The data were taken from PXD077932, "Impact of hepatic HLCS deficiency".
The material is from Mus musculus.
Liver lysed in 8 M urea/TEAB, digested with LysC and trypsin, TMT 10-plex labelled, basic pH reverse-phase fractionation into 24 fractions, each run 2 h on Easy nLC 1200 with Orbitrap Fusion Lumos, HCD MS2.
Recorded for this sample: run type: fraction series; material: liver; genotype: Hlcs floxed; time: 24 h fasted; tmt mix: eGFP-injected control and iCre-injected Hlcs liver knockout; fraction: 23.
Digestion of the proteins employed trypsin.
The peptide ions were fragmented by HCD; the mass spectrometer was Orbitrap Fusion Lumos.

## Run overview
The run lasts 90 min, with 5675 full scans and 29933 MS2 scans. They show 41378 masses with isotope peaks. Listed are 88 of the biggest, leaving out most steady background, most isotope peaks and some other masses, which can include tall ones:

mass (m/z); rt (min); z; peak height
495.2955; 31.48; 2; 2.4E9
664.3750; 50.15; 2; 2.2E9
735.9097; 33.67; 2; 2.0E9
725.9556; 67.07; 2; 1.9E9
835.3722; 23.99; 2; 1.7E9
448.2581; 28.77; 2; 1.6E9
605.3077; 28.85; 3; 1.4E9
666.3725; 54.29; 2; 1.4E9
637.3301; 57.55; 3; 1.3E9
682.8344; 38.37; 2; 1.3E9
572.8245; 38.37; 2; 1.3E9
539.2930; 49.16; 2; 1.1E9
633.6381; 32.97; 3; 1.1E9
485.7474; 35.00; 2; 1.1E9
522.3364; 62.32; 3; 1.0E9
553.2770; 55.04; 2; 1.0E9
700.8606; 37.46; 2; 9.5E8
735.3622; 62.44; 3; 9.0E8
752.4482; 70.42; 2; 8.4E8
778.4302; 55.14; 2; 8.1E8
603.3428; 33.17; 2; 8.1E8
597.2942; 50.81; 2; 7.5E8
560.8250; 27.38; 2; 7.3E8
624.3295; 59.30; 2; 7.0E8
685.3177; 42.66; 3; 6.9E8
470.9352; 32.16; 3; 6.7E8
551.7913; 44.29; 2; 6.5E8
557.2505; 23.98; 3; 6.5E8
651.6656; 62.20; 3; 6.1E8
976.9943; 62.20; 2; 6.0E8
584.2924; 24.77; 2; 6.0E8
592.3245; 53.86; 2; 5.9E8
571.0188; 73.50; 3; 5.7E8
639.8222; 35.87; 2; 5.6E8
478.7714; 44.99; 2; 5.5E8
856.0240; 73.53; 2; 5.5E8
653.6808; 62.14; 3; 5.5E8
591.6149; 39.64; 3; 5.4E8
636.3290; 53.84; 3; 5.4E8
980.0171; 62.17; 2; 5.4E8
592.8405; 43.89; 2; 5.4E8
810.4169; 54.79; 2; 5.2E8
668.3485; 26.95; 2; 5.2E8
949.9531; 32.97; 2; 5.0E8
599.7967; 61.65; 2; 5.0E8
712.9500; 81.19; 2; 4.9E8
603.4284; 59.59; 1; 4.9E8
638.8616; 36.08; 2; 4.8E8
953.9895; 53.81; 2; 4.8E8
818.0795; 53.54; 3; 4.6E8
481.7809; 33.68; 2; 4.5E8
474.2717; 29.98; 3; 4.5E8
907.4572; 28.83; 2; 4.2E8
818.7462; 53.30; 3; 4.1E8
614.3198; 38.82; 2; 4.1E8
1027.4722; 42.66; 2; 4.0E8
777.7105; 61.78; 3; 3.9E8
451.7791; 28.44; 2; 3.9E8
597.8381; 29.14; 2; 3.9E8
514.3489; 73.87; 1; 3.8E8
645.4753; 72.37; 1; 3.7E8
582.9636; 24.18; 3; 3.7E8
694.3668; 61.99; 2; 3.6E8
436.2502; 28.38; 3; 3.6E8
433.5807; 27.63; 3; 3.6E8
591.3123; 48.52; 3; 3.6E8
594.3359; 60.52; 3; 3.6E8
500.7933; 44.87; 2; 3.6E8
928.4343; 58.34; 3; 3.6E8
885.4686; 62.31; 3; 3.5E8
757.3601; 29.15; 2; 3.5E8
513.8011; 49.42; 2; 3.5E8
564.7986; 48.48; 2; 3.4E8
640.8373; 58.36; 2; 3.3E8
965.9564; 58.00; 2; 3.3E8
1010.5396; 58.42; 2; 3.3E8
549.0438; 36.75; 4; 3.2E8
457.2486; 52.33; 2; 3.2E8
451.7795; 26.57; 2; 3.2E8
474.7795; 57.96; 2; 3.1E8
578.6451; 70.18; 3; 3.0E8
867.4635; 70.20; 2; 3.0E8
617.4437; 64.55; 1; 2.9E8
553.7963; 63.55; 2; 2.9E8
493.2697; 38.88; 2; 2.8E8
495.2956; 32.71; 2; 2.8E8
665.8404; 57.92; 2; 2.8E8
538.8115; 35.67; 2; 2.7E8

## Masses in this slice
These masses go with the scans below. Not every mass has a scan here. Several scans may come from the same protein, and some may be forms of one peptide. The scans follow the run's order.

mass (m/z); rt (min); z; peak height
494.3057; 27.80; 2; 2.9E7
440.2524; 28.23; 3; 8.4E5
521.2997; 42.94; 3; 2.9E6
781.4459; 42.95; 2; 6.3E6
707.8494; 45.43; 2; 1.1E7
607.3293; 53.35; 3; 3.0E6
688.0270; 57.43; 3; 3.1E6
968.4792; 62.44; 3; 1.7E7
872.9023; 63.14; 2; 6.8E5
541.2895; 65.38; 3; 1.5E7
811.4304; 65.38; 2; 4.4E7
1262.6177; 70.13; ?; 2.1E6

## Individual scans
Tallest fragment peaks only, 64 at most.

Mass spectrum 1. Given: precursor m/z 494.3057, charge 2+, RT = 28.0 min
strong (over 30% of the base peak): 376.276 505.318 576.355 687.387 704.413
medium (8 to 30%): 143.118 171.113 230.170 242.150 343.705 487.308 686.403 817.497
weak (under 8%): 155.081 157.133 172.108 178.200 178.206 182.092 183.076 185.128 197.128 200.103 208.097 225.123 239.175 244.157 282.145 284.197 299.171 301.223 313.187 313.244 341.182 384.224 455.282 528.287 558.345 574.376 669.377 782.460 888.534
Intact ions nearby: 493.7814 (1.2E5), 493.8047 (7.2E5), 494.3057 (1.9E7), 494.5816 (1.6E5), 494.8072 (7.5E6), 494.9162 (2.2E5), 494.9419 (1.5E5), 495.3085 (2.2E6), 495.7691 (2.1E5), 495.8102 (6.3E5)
Peak assignments:
y3	576.36
y2	505.32
y1	376.28
y4-NH3	687.39
y4	704.41
b2	171.11
y4-H2O++	343.71
internal LQ	242.15
a2	143.12
tag ion	230.17
y2-H2O	487.31
y5	817.50
y4-H2O	686.40
internal AL-CO	157.13
internal ALQ	313.19
b3	284.20
internal AL	185.13
y6	888.53
y3-H2O	558.35
internal QA	200.10
internal ALQA	384.22
internal QA-CO	172.11
Proposed sequence: VALQAEK[TMT6plex] (confidence 99%)
Protein: Pterin-4-alpha-carbinolamine dehydratase 2 (Pcbd2, Q9CZL5) (or a close relative)

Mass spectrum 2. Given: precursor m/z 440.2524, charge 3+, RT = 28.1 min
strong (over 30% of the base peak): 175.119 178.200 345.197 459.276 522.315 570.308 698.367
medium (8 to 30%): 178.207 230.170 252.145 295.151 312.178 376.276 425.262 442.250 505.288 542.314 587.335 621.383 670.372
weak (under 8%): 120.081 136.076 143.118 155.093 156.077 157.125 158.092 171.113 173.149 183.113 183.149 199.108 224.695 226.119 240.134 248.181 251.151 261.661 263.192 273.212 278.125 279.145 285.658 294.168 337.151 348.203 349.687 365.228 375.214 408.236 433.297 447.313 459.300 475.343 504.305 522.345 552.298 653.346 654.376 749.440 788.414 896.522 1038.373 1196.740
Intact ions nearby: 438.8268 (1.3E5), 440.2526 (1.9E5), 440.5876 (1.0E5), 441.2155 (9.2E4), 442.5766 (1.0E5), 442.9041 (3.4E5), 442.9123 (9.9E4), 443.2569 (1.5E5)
Peak assignments:
y4	522.32
b1	345.20
b3	570.31
b4	698.37
y1	175.12
a3	542.31
b2	442.25
tag ion	230.17
y2-NH3	295.15
a4	670.37
y2	312.18
y4-NH3	505.29
y5	621.38
y3	425.26
internal PQ	226.12
y4++	261.66
y6	749.44
y2-H2O	294.17
internal PIH	348.20
y1-NH3	158.09
y4-H2O	504.31
b3-H2O	552.30
internal IH	251.15
y3-NH3	408.24
Proposed sequence: [TMT6plex]-DPQQVPIHR (confidence 99%)
Protein: 3'-5' exoribonuclease HELZ2 (Helz2, E9QAM5)

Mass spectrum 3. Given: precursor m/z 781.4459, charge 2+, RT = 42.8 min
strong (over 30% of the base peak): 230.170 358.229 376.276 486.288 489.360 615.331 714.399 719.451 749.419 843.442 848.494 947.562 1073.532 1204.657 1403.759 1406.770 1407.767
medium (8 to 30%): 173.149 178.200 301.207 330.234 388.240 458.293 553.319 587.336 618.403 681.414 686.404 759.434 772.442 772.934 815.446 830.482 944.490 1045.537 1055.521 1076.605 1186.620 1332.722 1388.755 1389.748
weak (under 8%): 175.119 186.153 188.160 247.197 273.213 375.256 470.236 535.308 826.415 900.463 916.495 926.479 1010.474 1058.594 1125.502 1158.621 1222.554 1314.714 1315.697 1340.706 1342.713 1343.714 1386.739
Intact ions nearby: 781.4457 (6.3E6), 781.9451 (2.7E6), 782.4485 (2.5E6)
Peak assignments:
tag ion	230.17
b3	615.33
b7	1073.53
b1	358.23
y1	376.28
b5	843.44
y2	489.36
y5	848.49
y4	719.45
b4	714.40
y6	947.56
b2	486.29
y8	1204.66
b8	1186.62
p-NH3++	772.93
b6	944.49
a1	330.23
y7	1076.61
a3	587.34
y3	618.40
p-H2O++	772.44
b7-H2O	1055.52
a7	1045.54
a4	686.40
a2	458.29
y5-H2O	830.48
a5	815.45
a6	916.50
b6-H2O	926.48
b5-NH3	826.42
a8	1158.62
y7-H2O	1058.59
Proposed sequence: [TMT6plex]-QQEVETELK[TMT6plex] (confidence 99%)
Protein: U1 small nuclear ribonucleoprotein 70 kDa (Snrnp70, Q62376)

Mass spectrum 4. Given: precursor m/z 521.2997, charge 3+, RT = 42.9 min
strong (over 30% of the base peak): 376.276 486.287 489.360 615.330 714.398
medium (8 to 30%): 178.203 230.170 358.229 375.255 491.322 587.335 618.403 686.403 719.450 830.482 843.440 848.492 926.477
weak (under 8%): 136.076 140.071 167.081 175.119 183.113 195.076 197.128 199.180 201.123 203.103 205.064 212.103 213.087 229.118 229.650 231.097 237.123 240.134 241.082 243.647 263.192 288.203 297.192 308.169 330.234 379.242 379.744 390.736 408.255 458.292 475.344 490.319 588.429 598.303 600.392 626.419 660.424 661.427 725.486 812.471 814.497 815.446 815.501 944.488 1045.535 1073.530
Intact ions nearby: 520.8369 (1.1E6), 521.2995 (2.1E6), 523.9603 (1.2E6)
Same neutral mass as scan 3, in a different charge state and at about the same time. Shared peaks include scan 3's b5, b6, b7, y1, y2, y3, y4 and y5.
Peak assignments:
b3	615.33
y1	376.28
y2	489.36
b4	714.40
b2	486.29
b5	843.44
tag ion	230.17
y4	719.45
y3	618.40
a3	587.34
b1	358.23
b6-H2O	926.48
y5-H2O	830.48
y5	848.49
a4	686.40
internal ET-H2O	213.09
y3-H2O	600.39
internal ET-CO	203.10
internal EV-CO	201.12
b6	944.49
b7	1073.53
internal ET	231.10
a5	815.45
internal EV	229.12
b3-NH3	598.30
a2	458.29
a1	330.23
a7	1045.54
Proposed sequence: [TMT6plex]-QQEVETELK[TMT6plex] (confidence 99%)
Protein: U1 small nuclear ribonucleoprotein 70 kDa (Snrnp70, Q62376)

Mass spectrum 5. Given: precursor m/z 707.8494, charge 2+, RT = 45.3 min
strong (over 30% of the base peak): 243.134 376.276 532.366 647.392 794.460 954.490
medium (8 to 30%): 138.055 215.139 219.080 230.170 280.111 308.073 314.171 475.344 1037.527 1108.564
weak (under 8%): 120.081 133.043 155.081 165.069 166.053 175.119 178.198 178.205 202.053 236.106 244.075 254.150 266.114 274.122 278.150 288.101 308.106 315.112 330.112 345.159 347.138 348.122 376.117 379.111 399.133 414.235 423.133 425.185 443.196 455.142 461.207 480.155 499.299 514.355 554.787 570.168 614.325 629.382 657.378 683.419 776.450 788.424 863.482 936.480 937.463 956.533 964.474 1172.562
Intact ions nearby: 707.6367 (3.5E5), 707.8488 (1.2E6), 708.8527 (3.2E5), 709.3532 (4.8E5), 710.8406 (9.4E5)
Peak assignments:
y3	532.37
y4	647.39
y1	376.28
y6	954.49
y5	794.46
b2	243.13
b3	314.17
tag ion	230.17
a2	215.14
y2	475.34
internal AM[Oxidation]	219.08
y8-CH4SO	1108.56
y7-CH4SO	1037.53
internal C[Carbamidomethyl]F-CO	280.11
internal M[Oxidation]C[Carbamidomethyl]	308.07
internal C[Carbamidomethyl]FD	423.13
internal EAM[Oxidation]-H2O	330.11
internal AM[Oxidation]C[Carbamidomethyl]	379.11
y5-H2O	776.45
b4	461.21
y4-H2O	629.38
y6-NH3	937.46
immonium C(cam)	133.04
y6-H2O	936.48
internal EAM[Oxidation]	348.12
internal C[Carbamidomethyl]F	308.11
immonium F	120.08
internal M[Oxidation]C[Carbamidomethyl]F	455.14
internal M[Oxidation]C[Carbamidomethyl]FD	570.17
internal C[Carbamidomethyl]FDG	480.16
b4-H2O	443.20
y3-H2O	514.36
y8	1172.56
Proposed sequence: LEAM[Oxidation]C[Carbamidomethyl]FDGVK[TMT6plex] (confidence 99%)
Protein: Eukaryotic translation initiation factor 1A, X-chromosomal (Eif1ax, Q8BMJ3)

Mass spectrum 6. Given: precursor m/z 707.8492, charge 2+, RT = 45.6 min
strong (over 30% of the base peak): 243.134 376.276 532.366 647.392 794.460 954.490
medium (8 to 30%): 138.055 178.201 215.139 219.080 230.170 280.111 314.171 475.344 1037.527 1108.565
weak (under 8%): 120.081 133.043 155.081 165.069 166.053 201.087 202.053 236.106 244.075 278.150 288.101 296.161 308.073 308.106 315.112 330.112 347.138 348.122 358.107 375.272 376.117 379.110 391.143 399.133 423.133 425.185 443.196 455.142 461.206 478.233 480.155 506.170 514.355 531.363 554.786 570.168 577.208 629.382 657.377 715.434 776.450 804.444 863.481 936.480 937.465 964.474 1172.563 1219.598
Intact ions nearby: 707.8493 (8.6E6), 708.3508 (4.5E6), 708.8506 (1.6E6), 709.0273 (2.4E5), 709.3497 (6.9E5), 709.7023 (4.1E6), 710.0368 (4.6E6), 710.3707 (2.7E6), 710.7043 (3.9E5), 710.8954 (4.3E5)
Same precursor as scan 5 and at about the same time. The peaks in common include scan 5's b4, y1, y2, y3, y4, y5, y6 and y8.
Peak assignments:
y3	532.37
y4	647.39
y1	376.28
y6	954.49
y5	794.46
b2	243.13
b3	314.17
a2	215.14
tag ion	230.17
y2	475.34
y8-CH4SO	1108.57
y7-CH4SO	1037.53
internal AM[Oxidation]	219.08
internal C[Carbamidomethyl]F-CO	280.11
internal EAM[Oxidation]-H2O	330.11
internal M[Oxidation]C[Carbamidomethyl]	308.07
internal AM[Oxidation]C[Carbamidomethyl]	379.11
internal C[Carbamidomethyl]FD	423.13
y4-H2O	629.38
immonium C(cam)	133.04
y5-H2O	776.45
y6-H2O	936.48
internal C[Carbamidomethyl]F	308.11
internal M[Oxidation]C[Carbamidomethyl]F	455.14
y6-NH3	937.47
b4	461.21
internal EAM[Oxidation]	348.12
internal C[Carbamidomethyl]FDG	480.16
internal M[Oxidation]C[Carbamidomethyl]FD	570.17
immonium F	120.08
y8	1172.56
b4-H2O	443.20
internal EA	201.09
b3-H2O	296.16
y3-H2O	514.36
Proposed sequence: LEAM[Oxidation]C[Carbamidomethyl]FDGVK[TMT6plex] (confidence 99%)
Protein: Eukaryotic translation initiation factor 1A, X-chromosomal (Eif1ax, Q8BMJ3)

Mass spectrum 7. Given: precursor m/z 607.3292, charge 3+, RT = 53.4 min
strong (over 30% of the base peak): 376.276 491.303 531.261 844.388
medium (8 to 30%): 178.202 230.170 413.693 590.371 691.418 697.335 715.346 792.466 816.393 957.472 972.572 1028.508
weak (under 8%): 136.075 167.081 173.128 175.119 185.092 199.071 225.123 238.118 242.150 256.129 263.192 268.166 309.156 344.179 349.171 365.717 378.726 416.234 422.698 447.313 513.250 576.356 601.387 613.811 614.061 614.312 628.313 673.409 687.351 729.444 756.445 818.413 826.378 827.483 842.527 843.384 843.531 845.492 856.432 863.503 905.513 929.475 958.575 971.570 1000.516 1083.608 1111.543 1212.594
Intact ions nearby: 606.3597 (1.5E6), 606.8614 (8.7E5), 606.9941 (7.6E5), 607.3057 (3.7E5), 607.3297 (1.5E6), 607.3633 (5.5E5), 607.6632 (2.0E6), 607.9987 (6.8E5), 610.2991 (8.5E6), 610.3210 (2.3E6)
Peak assignments:
b6	844.39
b3	531.26
y2	491.30
y1	376.28
y3	590.37
b5-H2O	697.34
y5	792.47
y4	691.42
b7	957.47
tag ion	230.17
a6	816.39
b5	715.35
b8	1028.51
b4	628.31
y6-H2O	845.49
y6	863.50
internal PS	185.09
b6-H2O	826.38
a7	929.48
b2	416.23
internal PS-H2O	167.08
a5	687.35
b10-H2O	1212.59
b3-H2O	513.25
b9-H2O	1111.54
y4-H2O	673.41
a8	1000.52
y7-H2O	958.58
Proposed sequence: [TMT6plex]-GEDPSELATTVDK[TMT6plex] (confidence 99%)
Protein: LEM domain-containing protein 2 (Lemd2, Q6DVA0)

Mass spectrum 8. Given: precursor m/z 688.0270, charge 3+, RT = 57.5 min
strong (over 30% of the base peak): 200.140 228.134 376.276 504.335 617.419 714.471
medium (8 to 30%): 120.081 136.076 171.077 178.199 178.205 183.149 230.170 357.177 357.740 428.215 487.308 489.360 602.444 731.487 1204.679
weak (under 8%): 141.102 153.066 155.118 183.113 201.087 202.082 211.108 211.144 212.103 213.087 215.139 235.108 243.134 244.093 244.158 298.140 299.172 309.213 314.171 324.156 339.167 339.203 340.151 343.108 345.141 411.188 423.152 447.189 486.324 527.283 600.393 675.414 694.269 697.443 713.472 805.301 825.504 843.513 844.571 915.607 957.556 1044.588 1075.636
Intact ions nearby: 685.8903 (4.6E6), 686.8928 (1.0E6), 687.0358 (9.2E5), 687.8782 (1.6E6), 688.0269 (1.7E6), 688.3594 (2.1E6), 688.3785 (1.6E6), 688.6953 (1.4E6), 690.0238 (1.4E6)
Peak assignments:
y4	714.47
y1	376.28
y2	504.34
y3	617.42
a2	200.14
b2	228.13
tag ion	230.17
immonium F	120.08
b4	428.22
y2-NH3	487.31
b3	357.18
internal PL-CO	183.15
y4++	357.74
y5-H2O	825.50
internal PL	211.14
b5	527.28
y6	957.56
b2-NH3	211.11
y7	1044.59
y5	843.51
internal FS	235.11
b4-NH3	411.19
y2-H2O	486.32
internal SN	202.08
y3-NH3	600.39
internal LEA	314.17
y4-NH3	697.44
internal LE	243.13
internal EA	201.09
internal NE	244.09
y2-NH3++	244.16
internal PLQ	339.20
b3-NH3	340.15
internal QTD	345.14
y3++	309.21
internal LE-CO	215.14
b3-H2O	339.17
internal AVQ	299.17
Proposed sequence: NLEAVQTDFSNEPLQK[TMT6plex] (confidence 99%)
Protein: Guanine nucleotide-exchange factor SEC12 (Preb, Q9WUQ2)

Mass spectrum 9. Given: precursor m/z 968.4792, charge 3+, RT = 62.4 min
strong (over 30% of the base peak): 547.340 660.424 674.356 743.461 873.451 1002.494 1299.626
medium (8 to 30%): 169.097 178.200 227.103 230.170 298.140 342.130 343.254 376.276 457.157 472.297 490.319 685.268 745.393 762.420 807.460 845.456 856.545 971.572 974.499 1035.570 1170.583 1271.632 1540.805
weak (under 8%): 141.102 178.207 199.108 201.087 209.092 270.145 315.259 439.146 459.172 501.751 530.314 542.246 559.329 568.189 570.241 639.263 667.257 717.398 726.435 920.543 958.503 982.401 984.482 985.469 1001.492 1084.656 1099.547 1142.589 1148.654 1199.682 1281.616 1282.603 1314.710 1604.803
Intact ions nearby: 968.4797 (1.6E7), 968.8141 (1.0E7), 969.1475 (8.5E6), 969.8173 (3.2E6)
Peak assignments:
b7	1002.49
b4	674.36
b6	873.45
y3	547.34
b10	1299.63
y5-CH4SO	743.46
y4	660.42
b5	745.39
internal PEDDLD	685.27
tag ion	230.17
internal PEDD	457.16
a7	974.50
y12-CH4SO	1540.81
y7-CH4SO	971.57
y6-CH4SO	856.55
b9	1170.58
y5	807.46
internal EPA	298.14
a6	845.46
y1	376.28
internal PA	169.10
y2	490.32
b2	472.30
internal PED	342.13
y7	1035.57
b1	343.25
internal EP	227.10
a10	1271.63
y6	920.54
b8	1099.55
internal EP-CO	199.11
internal PA-CO	141.10
y12	1604.80
y8-CH4SO	1084.66
internal PEDDL	570.24
y10-CH4SO	1314.71
y9-CH4SO	1199.68
b3	559.33
a9	1142.59
a1	315.26
b7-H2O	984.48
b10-H2O	1281.62
b7-NH3	985.47
internal PAEPED	639.26
internal AE	201.09
b10-NH3	1282.60
a5	717.40
y8	1148.65
internal DDLD	459.17
internal EP-H2O	209.09
y3-NH3	530.31
Proposed sequence: [TMT6plex]-IESDAQEPAEPEDDLDIM[Oxidation]LGNK[TMT6plex] (confidence 99%)
Protein: Eukaryotic translation initiation factor 2 subunit 2 (Eif2s2, Q99L45)

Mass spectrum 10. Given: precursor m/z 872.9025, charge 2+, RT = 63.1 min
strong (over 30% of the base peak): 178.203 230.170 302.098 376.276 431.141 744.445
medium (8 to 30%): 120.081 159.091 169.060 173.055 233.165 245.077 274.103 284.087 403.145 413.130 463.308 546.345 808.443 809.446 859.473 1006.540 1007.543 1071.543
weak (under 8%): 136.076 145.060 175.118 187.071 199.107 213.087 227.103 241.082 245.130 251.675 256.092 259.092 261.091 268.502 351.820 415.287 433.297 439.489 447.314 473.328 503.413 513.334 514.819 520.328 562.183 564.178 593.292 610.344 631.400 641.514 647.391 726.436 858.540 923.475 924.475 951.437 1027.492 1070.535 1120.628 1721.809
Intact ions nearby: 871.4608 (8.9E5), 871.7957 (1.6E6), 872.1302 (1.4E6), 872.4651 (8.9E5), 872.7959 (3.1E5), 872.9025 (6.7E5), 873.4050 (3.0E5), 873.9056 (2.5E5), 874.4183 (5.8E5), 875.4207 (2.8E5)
Peak assignments:
b3	302.10
b4	431.14
y5-CH4SO	744.45
tag ion	230.17
y1	376.28
b4-H2O	413.13
y5 isotope	809.45
b3-H2O	284.09
y5	808.44
y2	463.31
y7-CH4SO isotope	1007.54
internal DE	245.08
y6-CH4SO	859.47
y3-CH4SO	546.35
immonium F	120.08
y7-CH4SO	1006.54
internal GD	173.06
b2-H2O	169.06
a3	274.10
a4	403.15
y7	1070.54
y3	610.34
internal GD-CO	145.06
y4-CH4SO	647.39
y6	923.48
b5	562.18
internal EM	261.09
b2	187.07
internal PT	199.11
internal DP	213.09
internal MI	245.13
Proposed sequence: [Acetyl]-SGDEMIFDPTM[Oxidation]SK[TMT6plex] (confidence 99%)
Protein: Eukaryotic translation initiation factor 2 subunit 2 (Eif2s2, Q99L45)

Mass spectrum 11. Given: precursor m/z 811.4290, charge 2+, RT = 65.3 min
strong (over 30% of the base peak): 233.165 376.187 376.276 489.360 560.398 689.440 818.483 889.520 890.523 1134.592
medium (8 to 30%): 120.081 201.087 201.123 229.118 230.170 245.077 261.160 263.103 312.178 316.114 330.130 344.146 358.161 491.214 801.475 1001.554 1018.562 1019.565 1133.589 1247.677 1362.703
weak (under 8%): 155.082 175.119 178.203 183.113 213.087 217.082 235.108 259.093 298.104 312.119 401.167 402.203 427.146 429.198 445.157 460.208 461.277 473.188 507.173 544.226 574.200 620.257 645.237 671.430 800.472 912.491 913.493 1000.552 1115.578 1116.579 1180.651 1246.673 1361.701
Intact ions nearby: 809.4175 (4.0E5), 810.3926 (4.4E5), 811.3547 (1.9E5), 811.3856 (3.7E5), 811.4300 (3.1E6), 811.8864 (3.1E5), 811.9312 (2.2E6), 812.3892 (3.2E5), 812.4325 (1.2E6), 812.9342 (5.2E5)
Peak assignments:
y1	376.28
b3	376.19
y3	560.40
y2	489.36
y4	689.44
a2	233.17
y5	818.48
y6 isotope	890.52
y6	889.52
tag ion	230.17
immonium F	120.08
y8	1133.59
internal DE	245.08
internal DI-CO	201.12
b2	261.16
internal DEA	316.11
internal FD	263.10
y7	1018.56
internal DI	229.12
internal DID	344.15
internal FDID	491.21
internal EA	201.09
internal IDE	358.16
internal EAE	330.13
y5-H2O	800.47
y4-H2O	671.43
y7-H2O	1000.55
internal DEAE	445.16
internal IDEA	429.20
internal FD-CO	235.11
internal DIDE	473.19
internal EAE-H2O	312.12
internal EE	259.09
y10	1361.70
internal DE-CO	217.08
y9	1246.67
internal AEEA	401.17
internal DEA-H2O	298.10
y8-H2O	1115.58
Proposed sequence: IFDIDEAEEAIK[TMT6plex] (confidence 99%)
Protein: Eukaryotic translation initiation factor 2 subunit 2 (Eif2s2, Q99L45)

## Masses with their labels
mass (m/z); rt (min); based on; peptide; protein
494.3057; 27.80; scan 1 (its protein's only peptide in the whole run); VALQAEK[TMT6plex]; Pcbd2 (or a close relative) (rests on one peptide)
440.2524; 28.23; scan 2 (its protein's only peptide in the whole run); [TMT6plex]-DPQQVPIHR; Helz2 (rests on one peptide)
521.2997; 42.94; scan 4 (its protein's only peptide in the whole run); [TMT6plex]-QQEVETELK[TMT6plex]; Snrnp70 (rests on one peptide)
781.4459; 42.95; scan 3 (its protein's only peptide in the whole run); [TMT6plex]-QQEVETELK[TMT6plex]; Snrnp70 (rests on one peptide)
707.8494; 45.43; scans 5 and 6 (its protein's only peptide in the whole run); LEAM[Oxidation]C[Carbamidomethyl]FDGVK[TMT6plex]; Eif1ax (rests on one peptide)
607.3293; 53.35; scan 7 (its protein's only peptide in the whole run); [TMT6plex]-GEDPSELATTVDK[TMT6plex]; Lemd2 (rests on one peptide)
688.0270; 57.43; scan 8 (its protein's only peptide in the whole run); NLEAVQTDFSNEPLQK[TMT6plex]; Preb (rests on one peptide)
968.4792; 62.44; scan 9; [TMT6plex]-IESDAQEPAEPEDDLDIM[Oxidation]LGNK[TMT6plex]; Eif2s2
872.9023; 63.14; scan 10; [Acetyl]-SGDEMIFDPTM[Oxidation]SK[TMT6plex]; Eif2s2
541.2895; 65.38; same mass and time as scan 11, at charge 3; IFDIDEAEEAIK[TMT6plex]; Eif2s2
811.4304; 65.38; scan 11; IFDIDEAEEAIK[TMT6plex]; Eif2s2
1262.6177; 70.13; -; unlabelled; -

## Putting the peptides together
- Scans 9, 10 and 11: 3 peptides of Eukaryotic translation initiation factor 2 subunit 2 (Eif2s2, Q99L45). These scans cover residues 2-14, 88-99 and 103-124 of its 331 residues.